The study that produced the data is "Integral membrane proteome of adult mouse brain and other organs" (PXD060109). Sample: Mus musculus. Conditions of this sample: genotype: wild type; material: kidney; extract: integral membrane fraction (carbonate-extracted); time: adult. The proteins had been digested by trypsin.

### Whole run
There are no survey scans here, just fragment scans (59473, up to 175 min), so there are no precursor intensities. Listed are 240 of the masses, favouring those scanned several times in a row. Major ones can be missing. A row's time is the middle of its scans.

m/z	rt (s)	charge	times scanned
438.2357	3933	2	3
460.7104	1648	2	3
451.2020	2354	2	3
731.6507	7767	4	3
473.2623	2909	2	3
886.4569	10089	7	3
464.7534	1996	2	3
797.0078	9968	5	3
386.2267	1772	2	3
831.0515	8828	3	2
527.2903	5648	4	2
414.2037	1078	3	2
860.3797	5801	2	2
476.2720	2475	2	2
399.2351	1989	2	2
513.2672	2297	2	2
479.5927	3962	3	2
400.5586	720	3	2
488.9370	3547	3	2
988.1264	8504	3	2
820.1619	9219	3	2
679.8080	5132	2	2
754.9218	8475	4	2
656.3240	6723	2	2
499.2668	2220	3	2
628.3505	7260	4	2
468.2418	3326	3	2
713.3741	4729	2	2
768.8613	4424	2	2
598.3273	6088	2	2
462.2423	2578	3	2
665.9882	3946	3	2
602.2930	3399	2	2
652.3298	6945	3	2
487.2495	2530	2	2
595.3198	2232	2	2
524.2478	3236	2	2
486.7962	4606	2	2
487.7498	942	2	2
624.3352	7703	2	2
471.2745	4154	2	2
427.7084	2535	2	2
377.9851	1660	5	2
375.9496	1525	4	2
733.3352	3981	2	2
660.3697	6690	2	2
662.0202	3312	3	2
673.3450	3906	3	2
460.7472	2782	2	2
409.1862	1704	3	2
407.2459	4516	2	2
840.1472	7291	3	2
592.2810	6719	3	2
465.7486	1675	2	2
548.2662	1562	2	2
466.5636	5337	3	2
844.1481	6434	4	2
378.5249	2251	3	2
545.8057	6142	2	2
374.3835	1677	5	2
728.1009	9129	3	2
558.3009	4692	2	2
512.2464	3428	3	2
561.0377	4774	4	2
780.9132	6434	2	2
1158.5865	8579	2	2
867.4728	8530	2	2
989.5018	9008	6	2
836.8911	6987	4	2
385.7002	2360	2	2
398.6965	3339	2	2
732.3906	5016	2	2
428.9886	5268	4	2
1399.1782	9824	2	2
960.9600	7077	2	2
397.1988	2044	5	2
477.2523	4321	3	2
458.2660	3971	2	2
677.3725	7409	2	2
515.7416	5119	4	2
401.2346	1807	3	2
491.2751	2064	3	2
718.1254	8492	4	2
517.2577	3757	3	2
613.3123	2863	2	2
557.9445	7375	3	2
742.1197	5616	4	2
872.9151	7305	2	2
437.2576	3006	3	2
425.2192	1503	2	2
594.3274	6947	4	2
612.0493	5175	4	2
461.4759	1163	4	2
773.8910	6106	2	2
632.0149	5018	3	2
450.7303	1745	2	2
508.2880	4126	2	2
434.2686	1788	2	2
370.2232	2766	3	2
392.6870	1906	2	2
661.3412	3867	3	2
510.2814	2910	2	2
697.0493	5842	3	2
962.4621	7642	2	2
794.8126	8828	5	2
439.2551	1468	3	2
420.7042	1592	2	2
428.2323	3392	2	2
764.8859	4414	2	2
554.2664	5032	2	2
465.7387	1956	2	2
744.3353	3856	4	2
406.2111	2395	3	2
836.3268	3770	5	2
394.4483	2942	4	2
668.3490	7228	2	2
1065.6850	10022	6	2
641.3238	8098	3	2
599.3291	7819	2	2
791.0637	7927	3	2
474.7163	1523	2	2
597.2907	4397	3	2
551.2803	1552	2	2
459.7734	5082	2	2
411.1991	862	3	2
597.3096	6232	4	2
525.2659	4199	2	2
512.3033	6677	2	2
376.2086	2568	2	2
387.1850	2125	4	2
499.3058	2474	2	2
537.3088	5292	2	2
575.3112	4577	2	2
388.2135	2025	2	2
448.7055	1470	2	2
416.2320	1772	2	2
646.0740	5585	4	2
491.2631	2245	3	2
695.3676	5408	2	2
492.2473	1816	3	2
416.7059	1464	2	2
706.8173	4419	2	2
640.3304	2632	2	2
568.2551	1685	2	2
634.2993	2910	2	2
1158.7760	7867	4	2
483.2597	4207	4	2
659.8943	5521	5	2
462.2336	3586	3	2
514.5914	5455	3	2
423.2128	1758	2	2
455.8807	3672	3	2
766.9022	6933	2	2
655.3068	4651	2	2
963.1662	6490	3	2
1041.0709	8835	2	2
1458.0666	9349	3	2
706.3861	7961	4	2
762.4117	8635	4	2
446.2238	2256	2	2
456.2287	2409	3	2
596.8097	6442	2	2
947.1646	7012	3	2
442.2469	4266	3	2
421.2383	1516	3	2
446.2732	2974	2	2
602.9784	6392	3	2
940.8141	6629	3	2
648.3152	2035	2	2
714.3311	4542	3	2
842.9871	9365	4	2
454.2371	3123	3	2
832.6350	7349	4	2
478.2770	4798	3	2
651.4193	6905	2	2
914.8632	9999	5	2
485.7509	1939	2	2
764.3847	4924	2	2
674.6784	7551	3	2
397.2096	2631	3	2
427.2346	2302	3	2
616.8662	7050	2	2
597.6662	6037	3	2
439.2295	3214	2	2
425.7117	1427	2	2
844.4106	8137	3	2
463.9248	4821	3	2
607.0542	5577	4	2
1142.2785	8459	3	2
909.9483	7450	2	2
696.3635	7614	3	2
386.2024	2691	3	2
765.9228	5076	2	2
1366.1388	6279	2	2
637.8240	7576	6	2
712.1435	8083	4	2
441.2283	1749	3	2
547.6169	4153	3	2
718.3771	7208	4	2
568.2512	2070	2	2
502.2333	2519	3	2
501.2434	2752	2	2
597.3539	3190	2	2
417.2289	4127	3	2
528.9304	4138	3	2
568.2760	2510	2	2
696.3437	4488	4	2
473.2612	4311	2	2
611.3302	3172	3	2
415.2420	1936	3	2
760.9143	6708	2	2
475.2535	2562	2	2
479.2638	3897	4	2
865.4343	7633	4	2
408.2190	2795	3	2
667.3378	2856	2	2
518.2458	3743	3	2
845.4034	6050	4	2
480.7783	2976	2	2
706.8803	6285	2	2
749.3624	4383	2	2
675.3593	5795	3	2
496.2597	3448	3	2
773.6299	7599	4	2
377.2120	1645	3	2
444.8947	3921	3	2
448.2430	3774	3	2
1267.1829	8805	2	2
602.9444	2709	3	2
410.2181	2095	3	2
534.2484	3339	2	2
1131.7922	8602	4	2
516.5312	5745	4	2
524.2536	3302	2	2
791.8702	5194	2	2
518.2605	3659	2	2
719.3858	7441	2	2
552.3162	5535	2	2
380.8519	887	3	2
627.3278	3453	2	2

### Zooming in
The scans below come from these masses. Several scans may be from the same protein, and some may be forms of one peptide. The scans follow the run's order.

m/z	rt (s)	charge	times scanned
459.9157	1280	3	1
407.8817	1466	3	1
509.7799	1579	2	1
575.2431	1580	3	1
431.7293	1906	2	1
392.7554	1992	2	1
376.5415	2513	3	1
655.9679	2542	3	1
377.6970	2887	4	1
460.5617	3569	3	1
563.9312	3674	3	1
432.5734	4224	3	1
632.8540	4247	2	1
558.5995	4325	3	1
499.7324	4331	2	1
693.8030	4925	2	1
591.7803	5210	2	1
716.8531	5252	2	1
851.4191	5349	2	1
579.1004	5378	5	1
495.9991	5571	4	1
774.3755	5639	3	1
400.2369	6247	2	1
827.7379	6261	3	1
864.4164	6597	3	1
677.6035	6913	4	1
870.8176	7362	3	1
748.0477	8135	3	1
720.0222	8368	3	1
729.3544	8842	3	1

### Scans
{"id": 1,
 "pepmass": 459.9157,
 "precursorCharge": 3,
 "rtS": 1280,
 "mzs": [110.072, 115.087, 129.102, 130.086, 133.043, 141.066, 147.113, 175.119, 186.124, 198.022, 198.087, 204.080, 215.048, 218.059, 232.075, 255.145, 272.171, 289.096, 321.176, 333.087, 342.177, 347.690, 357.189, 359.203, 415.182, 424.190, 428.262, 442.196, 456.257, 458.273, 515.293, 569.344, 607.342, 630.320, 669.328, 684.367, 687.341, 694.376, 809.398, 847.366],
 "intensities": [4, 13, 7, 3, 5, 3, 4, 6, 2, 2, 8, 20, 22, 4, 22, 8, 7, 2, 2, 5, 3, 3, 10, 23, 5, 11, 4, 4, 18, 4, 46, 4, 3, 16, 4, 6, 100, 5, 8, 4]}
Fragment annotation: 129.102 = y1-H2O, 130.086 = y1-NH3, 147.113 = y1, 321.176 = y3, 347.690 = y6++, 357.189 = b3, 428.262 = a4, 456.257 = b4, 569.344 = b5, 607.342 = y5, 684.367 = b6, 694.376 = y6, 809.398 = y7
Proposed sequence: RAEVLDSTK(cam)SSK, 70%
From: Cytochrome b-c1 complex subunit Rieske, mitochondrial (Uqcrfs1, Q9CR68), if the peptide is right

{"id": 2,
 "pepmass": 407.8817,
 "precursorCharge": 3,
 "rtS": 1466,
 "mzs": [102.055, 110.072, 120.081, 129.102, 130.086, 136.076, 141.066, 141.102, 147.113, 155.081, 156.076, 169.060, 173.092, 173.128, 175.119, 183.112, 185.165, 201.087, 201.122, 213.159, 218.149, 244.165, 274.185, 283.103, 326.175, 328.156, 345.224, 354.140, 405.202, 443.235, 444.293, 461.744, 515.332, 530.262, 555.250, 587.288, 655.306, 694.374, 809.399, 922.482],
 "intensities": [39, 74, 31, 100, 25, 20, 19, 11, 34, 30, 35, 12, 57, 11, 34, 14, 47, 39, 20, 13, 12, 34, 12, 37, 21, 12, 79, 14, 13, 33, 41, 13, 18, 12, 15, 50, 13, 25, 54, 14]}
Fragment annotation: 102.055 = E immonium, 129.102 = y1-H2O, 130.086 = y1-NH3, 147.113 = y1, 173.092 = a2, 201.087 = b2, 405.202 = y7++, 461.744 = y8++, 694.374 = y6, 809.399 = y7, 922.482 = y8
Proposed sequence: AEVLDSTK(cam)SSK, 70%
From: Cytochrome b-c1 complex subunit Rieske, mitochondrial (Uqcrfs1, Q9CR68), if the peptide is right

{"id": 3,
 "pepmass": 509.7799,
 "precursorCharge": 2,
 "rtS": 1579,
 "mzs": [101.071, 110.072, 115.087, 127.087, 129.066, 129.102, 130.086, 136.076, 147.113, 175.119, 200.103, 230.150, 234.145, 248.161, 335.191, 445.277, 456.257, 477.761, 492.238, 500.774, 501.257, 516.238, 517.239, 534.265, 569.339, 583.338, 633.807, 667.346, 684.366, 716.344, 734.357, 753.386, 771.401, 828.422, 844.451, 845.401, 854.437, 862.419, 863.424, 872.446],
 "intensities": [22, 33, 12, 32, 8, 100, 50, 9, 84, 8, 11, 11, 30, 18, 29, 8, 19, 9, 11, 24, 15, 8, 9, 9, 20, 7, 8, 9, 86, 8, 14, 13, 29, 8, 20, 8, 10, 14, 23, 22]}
Fragment annotation: 129.102 = y1-H2O, 130.086 = y1-NH3, 147.113 = y1, 230.150 = y2-H2O, 248.161 = y2, 335.191 = y3, 456.257 = b4, 500.774 = precursor-H2O++, 569.339 = b5, 667.346 = b6-NH3, 684.366 = b6, 753.386 = b7-H2O, 771.401 = b7, 844.451 = y8-H2O, 854.437 = b8-H2O, 872.446 = b8
Proposed sequence: RAEVLDSTK, 99%
From: Cytochrome b-c1 complex subunit Rieske, mitochondrial (Uqcrfs1, Q9CR68)

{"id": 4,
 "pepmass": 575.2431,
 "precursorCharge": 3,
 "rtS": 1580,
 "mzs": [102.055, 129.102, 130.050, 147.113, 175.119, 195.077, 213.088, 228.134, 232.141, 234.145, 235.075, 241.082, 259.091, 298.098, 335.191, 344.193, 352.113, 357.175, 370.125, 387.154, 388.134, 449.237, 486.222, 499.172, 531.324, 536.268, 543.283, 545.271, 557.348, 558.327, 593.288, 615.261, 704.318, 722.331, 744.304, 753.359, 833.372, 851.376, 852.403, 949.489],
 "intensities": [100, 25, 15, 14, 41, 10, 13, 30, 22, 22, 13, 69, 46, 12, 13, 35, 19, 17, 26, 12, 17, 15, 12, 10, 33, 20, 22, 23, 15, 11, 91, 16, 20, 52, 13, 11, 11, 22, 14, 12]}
Fragment annotation: 102.055 = E immonium, 129.102 = y1-H2O, 147.113 = y1, 228.134 = b2, 234.145 = y2, 335.191 = y3, 357.175 = b3, 370.125 = internal EEE-H2O, 387.154 = internal QEE, 388.134 = internal EEE, 449.237 = y4, 486.222 = b4, 536.268 = y5, 593.288 = y6, 615.261 = b5, 704.318 = y7-H2O, 722.331 = y7, 744.304 = b6, 851.376 = y8
Proposed sequence: VQEEEEEEEGSNTSK, 99%
From: Choline/ethanolamine transporter FLVCR2 (Flvcr2, Q91X85)

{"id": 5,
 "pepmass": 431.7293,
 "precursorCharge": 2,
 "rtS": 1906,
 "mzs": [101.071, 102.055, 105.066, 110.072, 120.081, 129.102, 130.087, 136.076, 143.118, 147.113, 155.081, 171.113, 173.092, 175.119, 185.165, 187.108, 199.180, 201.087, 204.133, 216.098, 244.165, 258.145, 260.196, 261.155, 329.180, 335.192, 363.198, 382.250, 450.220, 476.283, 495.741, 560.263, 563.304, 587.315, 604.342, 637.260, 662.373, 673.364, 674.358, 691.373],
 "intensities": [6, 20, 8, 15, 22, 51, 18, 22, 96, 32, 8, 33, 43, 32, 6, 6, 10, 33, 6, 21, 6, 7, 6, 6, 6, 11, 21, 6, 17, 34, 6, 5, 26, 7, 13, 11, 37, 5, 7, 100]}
Fragment annotation: 102.055 = E immonium, 129.102 = y1-H2O, 130.087 = y1-NH3, 147.113 = y1, 173.092 = a2, 201.087 = b2, 335.192 = y3, 450.220 = y4, 563.304 = y5, 662.373 = y6
Proposed sequence: AEVLDSTK, 99%
From: Cytochrome b-c1 complex subunit Rieske, mitochondrial (Uqcrfs1, Q9CR68)

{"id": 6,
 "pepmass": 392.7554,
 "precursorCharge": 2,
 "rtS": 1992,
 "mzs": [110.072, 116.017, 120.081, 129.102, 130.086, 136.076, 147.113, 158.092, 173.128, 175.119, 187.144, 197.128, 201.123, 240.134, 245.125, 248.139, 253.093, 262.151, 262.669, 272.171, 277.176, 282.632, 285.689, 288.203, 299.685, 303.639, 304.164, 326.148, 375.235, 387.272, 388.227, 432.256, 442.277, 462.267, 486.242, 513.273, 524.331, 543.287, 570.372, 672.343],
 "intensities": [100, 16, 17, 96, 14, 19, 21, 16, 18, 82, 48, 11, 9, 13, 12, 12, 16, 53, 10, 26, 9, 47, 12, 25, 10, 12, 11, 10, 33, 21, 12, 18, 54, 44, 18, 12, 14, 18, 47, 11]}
Fragment annotation: 158.092 = y1-NH3, 175.119 = y1, 187.144 = a2, 197.128 = b2-H2O, 277.176 = y5-NH3++, 285.689 = y5++, 288.203 = y2, 442.277 = y4, 570.372 = y5
Proposed sequence: TLKGPLR, 95%
From: Sodium- and chloride-dependent GABA transporter 2 (Slc6a13, P31649)

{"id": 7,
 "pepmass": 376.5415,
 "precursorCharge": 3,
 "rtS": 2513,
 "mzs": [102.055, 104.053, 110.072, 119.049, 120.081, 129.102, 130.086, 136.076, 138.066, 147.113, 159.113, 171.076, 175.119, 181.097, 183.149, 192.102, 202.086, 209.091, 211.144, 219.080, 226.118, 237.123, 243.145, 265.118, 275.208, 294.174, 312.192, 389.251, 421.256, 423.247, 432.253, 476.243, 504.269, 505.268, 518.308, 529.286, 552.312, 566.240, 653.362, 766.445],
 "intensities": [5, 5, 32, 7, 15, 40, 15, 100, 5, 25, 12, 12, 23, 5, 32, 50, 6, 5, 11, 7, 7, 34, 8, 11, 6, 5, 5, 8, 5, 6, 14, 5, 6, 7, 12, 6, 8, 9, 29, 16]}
Fragment annotation: 129.102 = y1-H2O, 130.086 = y1-NH3, 136.076 = Y immonium, 147.113 = y1, 183.149 = internal PL-CO, 211.144 = internal PL, 237.123 = a2, 243.145 = internal NK, 265.118 = b2, 275.208 = y2, 312.192 = internal TPL, 389.251 = y3, 423.247 = y7-H2O++, 432.253 = y7++, 552.312 = y4, 653.362 = y5, 766.445 = y6
Proposed sequence: YTPLTYNKK, 99%
From: Sodium- and chloride-dependent GABA transporter 2 (Slc6a13, P31649)

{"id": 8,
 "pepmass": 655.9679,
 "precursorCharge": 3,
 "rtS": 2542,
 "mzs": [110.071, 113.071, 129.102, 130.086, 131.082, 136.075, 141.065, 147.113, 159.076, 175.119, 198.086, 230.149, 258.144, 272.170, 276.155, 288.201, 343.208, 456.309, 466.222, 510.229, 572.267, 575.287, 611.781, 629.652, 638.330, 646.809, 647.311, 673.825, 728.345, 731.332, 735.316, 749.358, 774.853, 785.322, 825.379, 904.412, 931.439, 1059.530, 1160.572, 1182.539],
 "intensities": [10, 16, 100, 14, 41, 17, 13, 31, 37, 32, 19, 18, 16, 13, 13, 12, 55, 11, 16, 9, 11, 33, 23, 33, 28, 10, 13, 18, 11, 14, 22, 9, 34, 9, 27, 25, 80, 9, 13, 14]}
Fragment annotation: 129.102 = y1-H2O, 130.086 = y1-NH3, 131.082 = a2, 141.065 = b2-H2O, 147.113 = y1, 159.076 = b2, 198.086 = b3-H2O, 230.149 = internal TK, 258.144 = y2-H2O, 276.155 = y2, 466.222 = y8++, 575.287 = y5, 673.825 = y12++, 731.332 = y13++, 735.316 = y6, 774.853 = y14++, 825.379 = y15++, 904.412 = y17++, 931.439 = y8, 1059.530 = y9, 1160.572 = y10
Proposed sequence: ASGTTSN(deam)GETKPVC(cam)PAMEK, 98%
From: Sodium- and chloride-dependent GABA transporter 2 (Slc6a13, P31649)

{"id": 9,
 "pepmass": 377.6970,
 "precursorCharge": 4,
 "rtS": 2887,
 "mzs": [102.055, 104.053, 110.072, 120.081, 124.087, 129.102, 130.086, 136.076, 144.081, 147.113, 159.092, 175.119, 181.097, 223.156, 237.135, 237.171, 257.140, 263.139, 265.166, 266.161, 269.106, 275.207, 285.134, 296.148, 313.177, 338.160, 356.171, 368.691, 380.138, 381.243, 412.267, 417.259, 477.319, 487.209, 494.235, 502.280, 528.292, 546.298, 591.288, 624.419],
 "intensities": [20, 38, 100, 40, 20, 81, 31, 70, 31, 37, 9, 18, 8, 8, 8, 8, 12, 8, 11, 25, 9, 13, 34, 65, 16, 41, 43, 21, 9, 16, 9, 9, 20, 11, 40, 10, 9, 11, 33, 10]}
Fragment annotation: 102.055 = E immonium, 104.053 = M immonium, 110.072 = H immonium, 120.081 = F immonium, 129.102 = y1-H2O, 130.086 = y1-NH3, 147.113 = y1, 237.135 = internal VH, 257.140 = a2, 266.161 = internal HK, 269.106 = internal MH, 275.207 = y2, 285.134 = b2, 338.160 = b3-H2O, 356.171 = b3, 381.243 = y6++, 412.267 = y3, 487.209 = b4, 502.280 = y8-H2O++, 624.419 = y5
Proposed sequence: HFAMEMHIVHKK, 99%
From: Carbonic anhydrase 4 (Ca4, Q64444)

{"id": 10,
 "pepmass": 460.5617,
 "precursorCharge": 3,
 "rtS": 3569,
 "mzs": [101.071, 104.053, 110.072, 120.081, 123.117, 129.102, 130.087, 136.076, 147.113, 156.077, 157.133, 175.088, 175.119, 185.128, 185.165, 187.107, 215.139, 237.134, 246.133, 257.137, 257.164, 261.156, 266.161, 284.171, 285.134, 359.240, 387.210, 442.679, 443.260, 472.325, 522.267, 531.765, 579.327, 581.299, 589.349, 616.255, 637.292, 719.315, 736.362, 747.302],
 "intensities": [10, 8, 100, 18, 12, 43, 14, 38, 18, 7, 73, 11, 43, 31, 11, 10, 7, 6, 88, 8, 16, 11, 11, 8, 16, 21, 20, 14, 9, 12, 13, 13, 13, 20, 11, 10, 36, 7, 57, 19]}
Relative to scan 9, this peptide measures about 128.10 Da lighter. The peaks in common include that scan's b2 and y1. Moved by the same mass: scan 9's y3 to 284.171 (y2 here).
Fragment annotation: 104.053 = M immonium, 110.072 = H immonium, 120.081 = F immonium, 129.102 = y1-H2O, 130.087 = y1-NH3, 147.113 = y1, 257.137 = a2, 266.161 = y2-H2O, 284.171 = y2, 285.134 = b2, 442.679 = b7++, 616.255 = b5, 747.302 = b6
Proposed sequence: HFAMEMHIVHK, 99%
From: Carbonic anhydrase 4 (Ca4, Q64444)

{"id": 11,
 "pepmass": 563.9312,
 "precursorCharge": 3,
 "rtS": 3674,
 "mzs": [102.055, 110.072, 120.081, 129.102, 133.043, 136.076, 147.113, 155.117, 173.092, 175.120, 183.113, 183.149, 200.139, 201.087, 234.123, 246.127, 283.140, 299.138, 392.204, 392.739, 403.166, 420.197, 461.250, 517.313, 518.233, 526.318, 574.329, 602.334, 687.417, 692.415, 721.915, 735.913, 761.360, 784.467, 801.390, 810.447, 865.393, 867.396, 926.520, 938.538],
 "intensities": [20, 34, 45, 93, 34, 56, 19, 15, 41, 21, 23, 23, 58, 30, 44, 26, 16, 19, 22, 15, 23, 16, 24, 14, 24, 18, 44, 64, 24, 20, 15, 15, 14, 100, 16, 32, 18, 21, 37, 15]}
Fragment annotation: 102.055 = E immonium, 129.102 = y1-H2O, 136.076 = Y immonium, 147.113 = y1, 200.139 = a2
Proposed sequence: NLYYDEDQKLNM(ox)K, 60%
From: Carbonic anhydrase 4 (Ca4, Q64444), if the peptide is right
Probable co-eluting peptide: QVRPVTEKLPANHPLLTGQR (4+), giving 175.120 = y1, 461.250 = y4, 574.329 = y5, 687.417 = y6, 784.467 = y7, 810.447 = b7, 938.538 = b8

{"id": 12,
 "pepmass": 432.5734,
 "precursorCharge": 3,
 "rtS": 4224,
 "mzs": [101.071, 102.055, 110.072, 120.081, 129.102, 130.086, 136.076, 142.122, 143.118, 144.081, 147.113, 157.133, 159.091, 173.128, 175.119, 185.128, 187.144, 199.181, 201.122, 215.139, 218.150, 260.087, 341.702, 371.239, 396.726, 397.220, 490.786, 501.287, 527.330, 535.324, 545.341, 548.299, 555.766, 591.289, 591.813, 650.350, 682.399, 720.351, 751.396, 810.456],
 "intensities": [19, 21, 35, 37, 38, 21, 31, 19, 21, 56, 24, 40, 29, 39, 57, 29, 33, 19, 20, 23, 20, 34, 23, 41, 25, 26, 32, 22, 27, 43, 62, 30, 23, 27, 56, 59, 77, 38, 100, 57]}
Fragment annotation: 101.071 = Q immonium, 110.072 = H immonium, 173.128 = a2, 175.119 = y1, 201.122 = b2, 260.087 = internal SDG, 341.702 = y6++, 396.726 = y7-H2O++, 397.220 = y7-NH3++, 490.786 = y9++, 527.330 = y5-H2O, 545.341 = y5, 548.299 = y10++, 591.813 = y11++, 682.399 = y6, 810.456 = y7
Proposed sequence: LSDGIQHLGSLR, 99%
From: Sodium- and chloride-dependent GABA transporter 2 (Slc6a13, P31649)

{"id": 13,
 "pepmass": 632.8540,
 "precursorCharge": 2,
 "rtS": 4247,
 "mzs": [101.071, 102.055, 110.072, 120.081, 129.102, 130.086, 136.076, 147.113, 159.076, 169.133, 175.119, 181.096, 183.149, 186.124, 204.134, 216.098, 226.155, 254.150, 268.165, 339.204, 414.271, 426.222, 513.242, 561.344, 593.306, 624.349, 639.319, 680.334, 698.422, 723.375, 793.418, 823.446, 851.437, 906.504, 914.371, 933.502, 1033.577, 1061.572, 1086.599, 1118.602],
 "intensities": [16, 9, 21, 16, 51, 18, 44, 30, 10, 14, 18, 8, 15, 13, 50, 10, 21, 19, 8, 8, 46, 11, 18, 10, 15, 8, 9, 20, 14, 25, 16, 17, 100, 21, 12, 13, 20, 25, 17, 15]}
Fragment annotation: 101.071 = Q immonium, 129.102 = y1-H2O, 130.086 = y1-NH3, 147.113 = y1, 186.124 = y2-H2O, 204.134 = y2, 268.165 = internal PLG, 339.204 = internal PLQ, 414.271 = y4, 426.222 = b7++, 513.242 = b4, 561.344 = y10++, 723.375 = b6, 823.446 = a7, 851.437 = b7, 1033.577 = a9, 1061.572 = b9, 1118.602 = b10
Proposed sequence: (fo)-DNVRPLQPLGK, 75%
From: Carbonic anhydrase 4 (Ca4, Q64444), if the peptide is right

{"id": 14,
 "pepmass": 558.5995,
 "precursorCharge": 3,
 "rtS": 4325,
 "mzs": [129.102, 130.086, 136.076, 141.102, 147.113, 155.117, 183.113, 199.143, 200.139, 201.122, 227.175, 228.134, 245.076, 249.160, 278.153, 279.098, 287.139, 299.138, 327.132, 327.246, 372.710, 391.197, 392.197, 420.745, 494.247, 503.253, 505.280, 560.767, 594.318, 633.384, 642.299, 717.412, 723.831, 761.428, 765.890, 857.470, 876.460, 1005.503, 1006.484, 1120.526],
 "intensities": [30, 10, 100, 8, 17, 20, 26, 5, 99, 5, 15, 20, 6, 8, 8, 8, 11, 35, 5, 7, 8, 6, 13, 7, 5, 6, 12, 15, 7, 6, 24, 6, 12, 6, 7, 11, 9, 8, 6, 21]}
Fragment annotation: 129.102 = y1-H2O, 130.086 = y1-NH3, 136.076 = Y immonium, 147.113 = y1, 200.139 = a2, 228.134 = b2, 245.076 = internal DE, 278.153 = y2, 279.098 = internal YD, 299.138 = internal YY-CO, 327.132 = internal YY, 372.710 = y6-NH3++, 391.197 = b3, 392.197 = y3, 494.247 = y8-H2O++, 503.253 = y8++, 505.280 = y4, 560.767 = y9++, 642.299 = y10++, 723.831 = y11++, 761.428 = y6, 876.460 = y7, 1005.503 = y8, 1120.526 = y9
Proposed sequence: NLYYDEDQKLNMK, 99%
From: Carbonic anhydrase 4 (Ca4, Q64444)

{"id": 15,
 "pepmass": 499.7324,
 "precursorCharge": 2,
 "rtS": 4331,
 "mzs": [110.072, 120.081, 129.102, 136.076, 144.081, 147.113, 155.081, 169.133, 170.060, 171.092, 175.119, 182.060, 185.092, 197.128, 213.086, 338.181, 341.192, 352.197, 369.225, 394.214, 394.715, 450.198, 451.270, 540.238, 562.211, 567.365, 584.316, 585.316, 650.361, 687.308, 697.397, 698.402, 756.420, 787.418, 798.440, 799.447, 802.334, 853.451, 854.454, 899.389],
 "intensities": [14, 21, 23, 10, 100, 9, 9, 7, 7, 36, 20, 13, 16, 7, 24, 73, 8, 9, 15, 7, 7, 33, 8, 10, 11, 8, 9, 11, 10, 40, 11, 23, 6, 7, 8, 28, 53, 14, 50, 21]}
Fragment annotation: 120.081 = F immonium, 136.076 = Y immonium, 169.133 = a2, 175.119 = y1, 197.128 = b2, 338.181 = y2, 450.198 = y7++, 540.238 = y4, 562.211 = internal PDFSD, 687.308 = y5, 802.334 = y6, 899.389 = y7
Proposed sequence: VPDFSDYR, 99%
From: Cytochrome b-c1 complex subunit Rieske, mitochondrial (Uqcrfs1, Q9CR68)

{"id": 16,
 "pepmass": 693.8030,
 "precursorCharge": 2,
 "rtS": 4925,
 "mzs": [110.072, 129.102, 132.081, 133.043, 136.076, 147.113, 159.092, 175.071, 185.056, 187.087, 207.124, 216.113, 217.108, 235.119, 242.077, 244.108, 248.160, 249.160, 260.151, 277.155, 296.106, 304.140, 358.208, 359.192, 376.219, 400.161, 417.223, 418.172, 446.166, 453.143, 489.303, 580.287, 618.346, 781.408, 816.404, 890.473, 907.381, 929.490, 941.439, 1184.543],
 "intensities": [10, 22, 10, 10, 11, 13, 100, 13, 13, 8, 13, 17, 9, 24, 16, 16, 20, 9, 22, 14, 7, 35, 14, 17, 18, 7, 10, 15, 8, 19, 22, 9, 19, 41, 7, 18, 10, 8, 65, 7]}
Fragment annotation: 129.102 = y1-H2O, 133.043 = C(cam) immonium, 136.076 = Y immonium, 147.113 = y1, 159.092 = W immonium, 175.071 = a2, 185.056 = b2-H2O, 216.113 = internal GW-CO, 242.077 = b3-H2O, 244.108 = internal GW, 248.160 = y2, 358.208 = y3-H2O, 359.192 = y3-NH3, 376.219 = y3, 418.172 = a4, 446.166 = b4, 453.143 = internal C(cam)YE, 489.303 = y4, 618.346 = y5, 781.408 = y6, 941.439 = y7, 1184.543 = y9
Proposed sequence: DSGWC(cam)YEIQTK, 99%
From: Carbonic anhydrase 4 (Ca4, Q64444)

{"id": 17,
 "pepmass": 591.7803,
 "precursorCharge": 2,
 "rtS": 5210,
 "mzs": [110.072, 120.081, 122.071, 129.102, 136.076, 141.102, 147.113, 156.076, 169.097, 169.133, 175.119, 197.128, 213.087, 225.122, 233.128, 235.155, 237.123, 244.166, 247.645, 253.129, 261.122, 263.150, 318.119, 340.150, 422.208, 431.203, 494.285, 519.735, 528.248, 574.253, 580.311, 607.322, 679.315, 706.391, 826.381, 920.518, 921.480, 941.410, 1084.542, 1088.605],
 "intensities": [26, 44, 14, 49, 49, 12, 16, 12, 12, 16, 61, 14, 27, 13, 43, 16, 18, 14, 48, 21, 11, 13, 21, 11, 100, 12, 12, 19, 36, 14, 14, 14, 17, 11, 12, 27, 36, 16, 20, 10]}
Fragment annotation: 120.081 = F immonium, 136.076 = Y immonium, 175.119 = y1, 197.128 = a2, 213.087 = internal PD, 225.122 = b2, 340.150 = b3, 422.208 = y6++, 494.285 = y3, 519.735 = y8-NH3++, 528.248 = y8++, 574.253 = b5, 679.315 = y5-NH3, 826.381 = y6-NH3, 941.410 = y7-NH3
Proposed sequence: (fo)-VPDFSDYRR, 85%
From: Cytochrome b-c1 complex subunit Rieske, mitochondrial (Uqcrfs1, Q9CR68)

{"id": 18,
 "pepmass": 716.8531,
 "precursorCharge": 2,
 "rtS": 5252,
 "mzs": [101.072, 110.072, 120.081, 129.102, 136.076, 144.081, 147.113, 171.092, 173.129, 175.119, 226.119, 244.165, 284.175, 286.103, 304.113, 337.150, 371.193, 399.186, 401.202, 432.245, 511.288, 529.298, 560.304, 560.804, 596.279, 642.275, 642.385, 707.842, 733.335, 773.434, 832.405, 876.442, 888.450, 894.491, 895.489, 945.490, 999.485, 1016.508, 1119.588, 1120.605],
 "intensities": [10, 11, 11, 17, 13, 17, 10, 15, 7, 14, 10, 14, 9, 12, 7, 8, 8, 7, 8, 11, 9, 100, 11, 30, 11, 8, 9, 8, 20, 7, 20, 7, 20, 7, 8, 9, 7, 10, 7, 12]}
Fragment annotation: 101.072 = Q immonium, 129.102 = y1-H2O, 147.113 = y1, 286.103 = b3-H2O, 304.113 = b3, 399.186 = b4-H2O, 432.245 = y4, 511.288 = y5-H2O, 529.298 = y5, 642.275 = b6-H2O, 642.385 = y6, 707.842 = precursor-H2O++, 888.450 = y8, 999.485 = y9-NH3, 1016.508 = y9
Proposed sequence: ESSLQDMLPPSTK, 99%
From: Carbonic anhydrase 4 (Ca4, Q64444)

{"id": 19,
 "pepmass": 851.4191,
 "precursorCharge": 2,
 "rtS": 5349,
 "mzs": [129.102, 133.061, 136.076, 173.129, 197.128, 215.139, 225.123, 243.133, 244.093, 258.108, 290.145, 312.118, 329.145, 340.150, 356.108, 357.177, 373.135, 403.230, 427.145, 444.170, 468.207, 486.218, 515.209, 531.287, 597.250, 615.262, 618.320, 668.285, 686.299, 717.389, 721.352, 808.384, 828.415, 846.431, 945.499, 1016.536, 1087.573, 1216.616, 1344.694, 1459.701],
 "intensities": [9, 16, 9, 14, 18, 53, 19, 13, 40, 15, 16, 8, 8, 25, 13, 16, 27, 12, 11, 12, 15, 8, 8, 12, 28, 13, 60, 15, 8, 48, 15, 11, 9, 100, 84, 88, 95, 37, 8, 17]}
Fragment annotation: 215.139 = a2, 225.123 = b2-H2O, 243.133 = b2, 244.093 = internal DQ, 258.108 = internal QE, 290.145 = y2, 329.145 = internal QEA, 340.150 = b3-H2O, 357.177 = internal IDQ, 373.135 = internal DQE, 403.230 = y3, 444.170 = internal DQEA, 468.207 = b4-H2O, 486.218 = b4, 531.287 = y4, 597.250 = b5-H2O, 615.262 = b5, 618.320 = y5, 668.285 = b6-H2O, 686.299 = b6, 717.389 = y6, 721.352 = y13-H2O++, 828.415 = y7-H2O, 846.431 = y7, 945.499 = y8, 1016.536 = y9, 1087.573 = y10, 1216.616 = y11, 1459.701 = y13
Proposed sequence: EIDQEAAVEVSQLRD, 99%
From: Cytochrome b-c1 complex subunit Rieske, mitochondrial (Uqcrfs1, Q9CR68)

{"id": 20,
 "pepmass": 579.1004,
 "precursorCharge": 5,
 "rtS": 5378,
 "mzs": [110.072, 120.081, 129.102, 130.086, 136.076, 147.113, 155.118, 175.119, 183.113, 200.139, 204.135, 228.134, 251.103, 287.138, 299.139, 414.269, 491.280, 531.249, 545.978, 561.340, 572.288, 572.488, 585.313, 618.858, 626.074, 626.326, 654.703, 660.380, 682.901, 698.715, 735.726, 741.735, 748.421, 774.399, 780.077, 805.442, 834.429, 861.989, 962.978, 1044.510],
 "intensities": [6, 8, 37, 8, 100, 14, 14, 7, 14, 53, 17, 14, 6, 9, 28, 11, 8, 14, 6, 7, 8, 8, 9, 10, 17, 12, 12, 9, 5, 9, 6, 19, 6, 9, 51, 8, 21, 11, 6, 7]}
Fragment annotation: 129.102 = y1-H2O, 130.086 = y1-NH3, 136.076 = Y immonium, 147.113 = y1, 200.139 = a2, 204.135 = y2, 228.134 = b2, 414.269 = y4, 561.340 = y10++, 618.858 = y11++, 660.380 = y17+++, 682.901 = y12++, 698.715 = y18+++, 741.735 = y19+++, 748.421 = y13++, 780.077 = y20+++, 805.442 = y14++, 834.429 = y21+++, 861.989 = y15++
Proposed sequence: NLYYDEDQKLNMKDNVRPLQPLGK, 99%
From: Carbonic anhydrase 4 (Ca4, Q64444)

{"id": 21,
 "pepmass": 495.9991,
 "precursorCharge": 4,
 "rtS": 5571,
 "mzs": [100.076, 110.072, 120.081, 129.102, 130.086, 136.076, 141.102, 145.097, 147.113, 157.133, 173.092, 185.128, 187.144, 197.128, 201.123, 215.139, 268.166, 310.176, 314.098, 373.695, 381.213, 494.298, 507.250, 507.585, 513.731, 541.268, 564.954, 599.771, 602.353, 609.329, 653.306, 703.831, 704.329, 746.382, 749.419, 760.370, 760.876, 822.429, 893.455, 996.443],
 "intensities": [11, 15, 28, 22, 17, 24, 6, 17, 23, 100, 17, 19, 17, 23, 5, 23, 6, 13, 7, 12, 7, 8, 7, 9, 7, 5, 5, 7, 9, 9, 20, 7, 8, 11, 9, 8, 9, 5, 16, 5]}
Fragment annotation: no ion series assigned
Proposed sequence: not identified

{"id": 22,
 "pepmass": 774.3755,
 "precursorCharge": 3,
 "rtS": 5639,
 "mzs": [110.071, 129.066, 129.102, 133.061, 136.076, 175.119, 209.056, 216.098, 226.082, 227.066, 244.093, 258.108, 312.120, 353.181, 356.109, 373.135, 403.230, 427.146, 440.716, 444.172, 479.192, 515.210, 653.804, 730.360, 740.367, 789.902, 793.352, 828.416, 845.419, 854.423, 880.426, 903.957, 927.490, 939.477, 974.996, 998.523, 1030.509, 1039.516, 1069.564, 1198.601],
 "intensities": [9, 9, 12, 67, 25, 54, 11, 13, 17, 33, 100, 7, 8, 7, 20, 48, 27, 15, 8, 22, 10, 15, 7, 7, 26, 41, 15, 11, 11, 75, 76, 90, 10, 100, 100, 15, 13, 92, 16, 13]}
Fragment annotation: 110.071 = H immonium, 175.119 = y1, 216.098 = a2, 226.082 = b2-H2O, 227.066 = b2-NH3, 244.093 = b2, 258.108 = internal QE, 356.109 = b3-NH3, 373.135 = b3, 403.230 = y3, 427.146 = b4-NH3, 440.716 = y7++, 444.172 = b4, 515.210 = b5, 740.367 = y12++, 789.902 = y13++, 845.419 = y14-H2O++, 854.423 = y14++, 880.426 = y7, 903.957 = y15++, 939.477 = y16++, 974.996 = y17++, 1030.509 = y18-H2O++, 1039.516 = y18++
Proposed sequence: DQEAAVEVSQLRDPQHDLDR, 99%
From: Cytochrome b-c1 complex subunit Rieske, mitochondrial (Uqcrfs1, Q9CR68)

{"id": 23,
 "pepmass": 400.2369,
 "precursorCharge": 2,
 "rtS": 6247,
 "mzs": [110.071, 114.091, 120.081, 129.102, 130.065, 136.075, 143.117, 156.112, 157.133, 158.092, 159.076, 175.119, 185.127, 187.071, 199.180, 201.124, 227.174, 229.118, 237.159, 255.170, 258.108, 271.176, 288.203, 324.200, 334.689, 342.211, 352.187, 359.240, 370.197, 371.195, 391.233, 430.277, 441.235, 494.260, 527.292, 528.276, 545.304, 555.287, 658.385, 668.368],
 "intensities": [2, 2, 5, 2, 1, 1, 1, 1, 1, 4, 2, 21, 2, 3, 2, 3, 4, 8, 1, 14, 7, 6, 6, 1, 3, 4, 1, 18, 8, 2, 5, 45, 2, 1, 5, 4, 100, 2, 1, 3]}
Fragment annotation: 114.091 = a1, 157.133 = internal AL-CO, 158.092 = y1-NH3, 159.076 = internal DA-CO, 175.119 = y1, 185.127 = internal AL, 187.071 = internal DA, 201.124 = internal ID-CO, 227.174 = a2, 229.118 = internal ID, 237.159 = b2-H2O, 255.170 = b2, 258.108 = internal DAA, 271.176 = y2-NH3, 288.203 = y2, 342.211 = y3-NH3, 352.187 = b3-H2O, 359.240 = y3, 370.197 = b3, 391.233 = precursor-H2O++, 430.277 = y4, 441.235 = b4, 494.260 = b5-H2O, 527.292 = y5-H2O, 528.276 = y5-NH3, 545.304 = y5, 658.385 = y6
Proposed sequence: (fo)-IIDAALR, 75%
From: Cytochrome c oxidase subunit 5A, mitochondrial (Cox5a, P12787), if the peptide is right

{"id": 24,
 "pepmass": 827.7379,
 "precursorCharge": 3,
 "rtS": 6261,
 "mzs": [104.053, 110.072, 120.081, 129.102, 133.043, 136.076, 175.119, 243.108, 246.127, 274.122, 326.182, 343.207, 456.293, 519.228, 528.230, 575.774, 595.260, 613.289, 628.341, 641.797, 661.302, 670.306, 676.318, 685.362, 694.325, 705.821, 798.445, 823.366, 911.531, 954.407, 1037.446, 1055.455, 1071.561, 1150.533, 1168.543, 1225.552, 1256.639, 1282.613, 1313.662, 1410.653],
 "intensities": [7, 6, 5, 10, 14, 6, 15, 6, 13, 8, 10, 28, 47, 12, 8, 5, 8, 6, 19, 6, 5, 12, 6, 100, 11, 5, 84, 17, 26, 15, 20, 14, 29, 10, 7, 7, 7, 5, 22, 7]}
Fragment annotation: 104.053 = M immonium, 110.072 = H immonium, 133.043 = C(cam) immonium, 175.119 = y1, 243.108 = internal NQ, 246.127 = internal C(cam)I-CO, 274.122 = internal C(cam)I, 326.182 = y3-NH3, 343.207 = y3, 456.293 = y4, 519.228 = b9-H2O++, 528.230 = b9++, 575.774 = b10-H2O++, 595.260 = b5, 613.289 = b11++, 628.341 = y6, 641.797 = b12++, 661.302 = b13-H2O++, 670.306 = b13++, 676.318 = b6-H2O, 685.362 = y7, 694.325 = b6, 705.821 = b14++, 798.445 = y8, 823.366 = b7, 911.531 = y9, 954.407 = b8, 1037.446 = b9-H2O, 1055.455 = b9, 1071.561 = y10, 1150.533 = b10-H2O, 1168.543 = b10, 1225.552 = b11, 1256.639 = y13, 1313.662 = y14, 1410.653 = b14
Proposed sequence: NNQHTVEMTLGGGAC(cam)IIGGDLPAR, 99%
From: Carbonic anhydrase 4 (Ca4, Q64444)

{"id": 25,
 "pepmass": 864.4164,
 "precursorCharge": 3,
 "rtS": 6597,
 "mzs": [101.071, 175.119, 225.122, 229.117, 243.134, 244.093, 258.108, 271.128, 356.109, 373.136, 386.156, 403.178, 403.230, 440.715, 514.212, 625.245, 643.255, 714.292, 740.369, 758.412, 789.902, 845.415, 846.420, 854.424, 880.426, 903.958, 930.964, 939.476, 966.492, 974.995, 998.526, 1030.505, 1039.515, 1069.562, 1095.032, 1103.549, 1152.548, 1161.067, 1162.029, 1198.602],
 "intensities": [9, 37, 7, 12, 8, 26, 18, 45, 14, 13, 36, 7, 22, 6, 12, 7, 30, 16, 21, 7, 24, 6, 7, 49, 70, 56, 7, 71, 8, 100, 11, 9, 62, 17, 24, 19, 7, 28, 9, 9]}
Against scan 22, this peptide measures about 270.12 Da heavier. Recurring here: scan 22's y7++, y12++, y13++, y14++, y15++, y16++, y17++ and y18++. Shifted by that mass: that scan's b2 to 514.212 (b4 here), b3 to 643.255 (b5 here), b4 to 714.292 (b6 here).
Fragment annotation: 101.071 = Q immonium, 175.119 = y1, 229.117 = internal ID, 243.134 = a2, 244.093 = internal DQ, 258.108 = internal QE, 271.128 = b2, 373.136 = internal DQE, 386.156 = b3, 403.230 = y3, 440.715 = y7++, 514.212 = b4, 625.245 = b5-H2O, 643.255 = b5, 714.292 = b6, 740.369 = y12++, 789.902 = y13++, 845.415 = y14-H2O++, 854.424 = y14++, 880.426 = y7, 903.958 = y15++, 930.964 = y16-NH3++, 939.476 = y16++, 974.995 = y17++, 1030.505 = y18-H2O++, 1039.515 = y18++, 1095.032 = y19-NH3++, 1103.549 = y19++, 1152.548 = y20-NH3++, 1161.067 = y20++
Proposed sequence: (fo)-EIDQEAAVEVSQLRDPQHDLDR, 90%
From: Cytochrome b-c1 complex subunit Rieske, mitochondrial (Uqcrfs1, Q9CR68)

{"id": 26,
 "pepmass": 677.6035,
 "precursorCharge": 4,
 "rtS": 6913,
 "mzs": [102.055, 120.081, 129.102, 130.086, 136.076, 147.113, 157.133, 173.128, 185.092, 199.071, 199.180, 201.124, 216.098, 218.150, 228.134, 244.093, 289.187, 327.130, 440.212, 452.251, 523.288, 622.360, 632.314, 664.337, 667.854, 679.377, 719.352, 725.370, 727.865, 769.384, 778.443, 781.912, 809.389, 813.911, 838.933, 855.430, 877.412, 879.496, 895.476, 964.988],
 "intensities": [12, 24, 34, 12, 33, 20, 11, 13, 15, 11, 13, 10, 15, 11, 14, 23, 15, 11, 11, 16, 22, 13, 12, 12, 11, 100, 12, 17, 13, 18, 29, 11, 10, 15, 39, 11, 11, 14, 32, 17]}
Fragment annotation: 102.055 = a1, 120.081 = F immonium, 129.102 = y1-H2O, 130.086 = y1-NH3, 136.076 = Y immonium, 147.113 = y1, 199.071 = b2-H2O, 201.124 = y2-NH3, 218.150 = y2, 228.134 = internal GVA, 289.187 = y3, 452.251 = y4, 523.288 = y5, 622.360 = y6, 679.377 = y7, 719.352 = b13-NH3++, 727.865 = b13++, 769.384 = b14-H2O++, 778.443 = y8, 813.911 = b15++, 855.430 = b16-H2O++, 879.496 = y9
Proposed sequence: ESSEARKGFSYLVTATTTVGVAYAAK, 90%
From: Cytochrome b-c1 complex subunit Rieske, mitochondrial (Uqcrfs1, Q9CR68)

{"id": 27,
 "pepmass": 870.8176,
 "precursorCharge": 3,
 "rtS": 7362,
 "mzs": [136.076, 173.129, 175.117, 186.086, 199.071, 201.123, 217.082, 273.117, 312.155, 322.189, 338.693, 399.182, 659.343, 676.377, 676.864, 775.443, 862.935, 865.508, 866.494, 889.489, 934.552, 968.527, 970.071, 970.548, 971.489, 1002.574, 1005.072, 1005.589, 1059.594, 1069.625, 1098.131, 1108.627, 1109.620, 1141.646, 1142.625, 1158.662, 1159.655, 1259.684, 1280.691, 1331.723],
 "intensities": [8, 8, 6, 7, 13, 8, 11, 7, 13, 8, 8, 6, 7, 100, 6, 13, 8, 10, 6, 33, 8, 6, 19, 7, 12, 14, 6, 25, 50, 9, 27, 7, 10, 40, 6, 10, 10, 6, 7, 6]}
Fragment annotation: 173.129 = internal SL-CO, 186.086 = internal GQ, 199.071 = b2-H2O, 201.123 = internal SL, 217.082 = b2, 273.117 = internal SGQ, 312.155 = b3-H2O, 322.189 = y2, 338.693 = y6++, 676.377 = y6, 775.443 = y7, 889.489 = y8, 971.489 = b10, 1002.574 = y9, 1059.594 = y10, 1141.646 = y11-NH3, 1158.662 = y11, 1280.691 = b13
Proposed sequence: ESLSGQAAARPLVATVGLNVPASVRF, 90%
From: Cytochrome b-c1 complex subunit Rieske, mitochondrial (Uqcrfs1, Q9CR68)

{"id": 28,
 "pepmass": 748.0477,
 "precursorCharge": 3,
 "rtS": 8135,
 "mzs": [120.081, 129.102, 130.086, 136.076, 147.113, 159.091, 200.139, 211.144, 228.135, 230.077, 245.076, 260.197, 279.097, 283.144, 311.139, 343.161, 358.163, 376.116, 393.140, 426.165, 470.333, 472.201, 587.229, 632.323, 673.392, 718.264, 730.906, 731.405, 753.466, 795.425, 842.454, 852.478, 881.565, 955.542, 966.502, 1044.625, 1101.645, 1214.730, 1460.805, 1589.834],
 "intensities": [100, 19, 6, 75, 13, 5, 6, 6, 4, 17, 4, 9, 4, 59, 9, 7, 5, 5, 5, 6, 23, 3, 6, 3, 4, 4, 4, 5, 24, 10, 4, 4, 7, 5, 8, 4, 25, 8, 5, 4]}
Fragment annotation: 120.081 = F immonium, 129.102 = y1-H2O, 130.086 = y1-NH3, 136.076 = Y immonium, 147.113 = y1, 159.091 = W immonium, 200.139 = internal NI-CO, 211.144 = internal PL, 228.135 = internal NI, 230.077 = internal DN, 245.076 = internal ED, 260.197 = y2, 279.097 = internal YD, 283.144 = a2, 311.139 = b2, 343.161 = internal DNI, 358.163 = internal IED, 376.116 = internal EDM, 393.140 = internal YDN, 426.165 = b3, 470.333 = y4, 472.201 = internal DNIE, 673.392 = y11++, 730.906 = y12++, 731.405 = y12++ 13C, 753.466 = y6, 795.425 = y13++, 881.565 = y7, 966.502 = y16++, 1044.625 = y8, 1101.645 = y9, 1214.730 = y10, 1460.805 = y12, 1589.834 = y13
Proposed sequence: FYDNIEDMIGYKPWPLIK, 99%
From: Sodium- and chloride-dependent GABA transporter 2 (Slc6a13, P31649)

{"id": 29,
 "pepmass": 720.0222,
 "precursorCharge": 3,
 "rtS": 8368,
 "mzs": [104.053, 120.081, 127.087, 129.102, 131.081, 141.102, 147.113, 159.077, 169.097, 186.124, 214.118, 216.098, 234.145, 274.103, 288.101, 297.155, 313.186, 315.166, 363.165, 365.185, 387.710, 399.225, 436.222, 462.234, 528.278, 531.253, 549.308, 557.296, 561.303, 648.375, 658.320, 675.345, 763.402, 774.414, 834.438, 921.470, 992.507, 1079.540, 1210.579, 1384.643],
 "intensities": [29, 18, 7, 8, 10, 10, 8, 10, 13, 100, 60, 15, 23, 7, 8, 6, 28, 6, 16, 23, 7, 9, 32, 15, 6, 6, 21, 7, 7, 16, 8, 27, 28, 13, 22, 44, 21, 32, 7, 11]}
Fragment annotation: 104.053 = M immonium, 120.081 = F immonium, 129.102 = y1-H2O, 131.081 = internal SA-CO, 147.113 = y1, 159.077 = internal SA, 186.124 = a2, 214.118 = b2, 216.098 = internal SQ, 234.145 = y2, 274.103 = internal SAD, 297.155 = internal VSQ-H2O, 313.186 = b3, 315.166 = internal VSQ, 363.165 = internal SQF, 365.185 = y3, 399.225 = internal ADVL, 436.222 = y4, 462.234 = internal VSQF, 528.278 = b5, 549.308 = y5, 648.375 = y6, 658.320 = b6-NH3, 675.345 = b6, 763.402 = y7, 774.414 = b7, 834.438 = y8, 921.470 = y9, 992.507 = y10, 1210.579 = y12, 1384.643 = y14
Proposed sequence: NVVSQFVSSMSASADVLAMSK, 99%
From: Cytochrome b-c1 complex subunit Rieske, mitochondrial (Uqcrfs1, Q9CR68)

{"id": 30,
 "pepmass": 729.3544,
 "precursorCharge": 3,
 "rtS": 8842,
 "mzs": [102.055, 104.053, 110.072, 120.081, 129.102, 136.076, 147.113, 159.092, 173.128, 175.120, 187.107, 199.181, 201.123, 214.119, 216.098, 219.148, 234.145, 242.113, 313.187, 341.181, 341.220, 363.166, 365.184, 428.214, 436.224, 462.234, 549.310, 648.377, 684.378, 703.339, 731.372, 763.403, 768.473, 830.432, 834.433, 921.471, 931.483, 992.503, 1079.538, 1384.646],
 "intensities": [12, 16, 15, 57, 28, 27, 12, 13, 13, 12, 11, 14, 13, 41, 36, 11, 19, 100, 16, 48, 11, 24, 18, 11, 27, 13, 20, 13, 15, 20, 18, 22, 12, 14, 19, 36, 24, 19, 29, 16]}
Fragment annotation: no ion series assigned
Proposed sequence: unassigned

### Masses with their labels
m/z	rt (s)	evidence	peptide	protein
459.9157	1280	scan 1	RAEVLDSTK(cam)SSK (uncertain)	Uqcrfs1, if the peptide is right
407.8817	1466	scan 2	AEVLDSTK(cam)SSK (uncertain)	Uqcrfs1, if the peptide is right
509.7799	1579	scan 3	RAEVLDSTK	Uqcrfs1
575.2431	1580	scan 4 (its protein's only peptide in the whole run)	VQEEEEEEEGSNTSK	Flvcr2 (rests on one peptide)
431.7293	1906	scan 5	AEVLDSTK	Uqcrfs1
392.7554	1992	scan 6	TLKGPLR	Slc6a13
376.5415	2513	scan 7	YTPLTYNKK	Slc6a13
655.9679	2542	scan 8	ASGTTSN(deam)GETKPVC(cam)PAMEK	Slc6a13
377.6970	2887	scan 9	HFAMEMHIVHKK	Ca4
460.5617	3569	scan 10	HFAMEMHIVHK	Ca4
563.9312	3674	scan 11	NLYYDEDQKLNM(ox)K (uncertain)	Ca4, if the peptide is right
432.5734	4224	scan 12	LSDGIQHLGSLR	Slc6a13
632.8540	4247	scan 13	(fo)-DNVRPLQPLGK (uncertain)	Ca4, if the peptide is right
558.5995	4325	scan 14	NLYYDEDQKLNMK	Ca4
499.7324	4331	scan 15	VPDFSDYR	Uqcrfs1
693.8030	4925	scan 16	DSGWC(cam)YEIQTK	Ca4
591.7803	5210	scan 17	(fo)-VPDFSDYRR	Uqcrfs1
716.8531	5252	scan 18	ESSLQDMLPPSTK	Ca4
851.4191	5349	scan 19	EIDQEAAVEVSQLRD	Uqcrfs1
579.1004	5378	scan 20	NLYYDEDQKLNMKDNVRPLQPLGK	Ca4
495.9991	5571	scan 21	unlabelled	-
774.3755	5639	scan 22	DQEAAVEVSQLRDPQHDLDR	Uqcrfs1
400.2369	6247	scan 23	(fo)-IIDAALR (uncertain)	Cox5a, if the peptide is right
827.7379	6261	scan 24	NNQHTVEMTLGGGAC(cam)IIGGDLPAR	Ca4
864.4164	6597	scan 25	(fo)-EIDQEAAVEVSQLRDPQHDLDR	Uqcrfs1
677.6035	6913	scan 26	ESSEARKGFSYLVTATTTVGVAYAAK	Uqcrfs1
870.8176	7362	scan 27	ESLSGQAAARPLVATVGLNVPASVRF	Uqcrfs1
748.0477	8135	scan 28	FYDNIEDMIGYKPWPLIK	Slc6a13
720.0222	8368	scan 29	NVVSQFVSSMSASADVLAMSK	Uqcrfs1
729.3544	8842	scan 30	unlabelled	-

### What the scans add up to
- Scans 3, 5, 15, 17, 19, 22, 25, 26, 27 and 29: 10 peptides of Cytochrome b-c1 complex subunit Rieske, mitochondrial (Uqcrfs1, Q9CR68). These scans cover residues 53-78, 85-101, 105-151 and 183-204 of its 274 residues. Scans 1 and 2 may belong here too.
- Scans 6, 7, 8, 12 and 28: 5 peptides of Sodium- and chloride-dependent GABA transporter 2 (Slc6a13, P31649). These scans cover residues 5-23, 194-205, 476-493, 515-523 and 555-561 of its 602 residues.
- Scans 9, 10, 14, 16, 18, 20 and 24: 7 peptides of Carbonic anhydrase 4 (Ca4, Q64444). These scans cover residues 19-29, 84-107, 133-144, 194-206 and 248-271 of its 305 residues. Scans 11 and 13 may belong here too.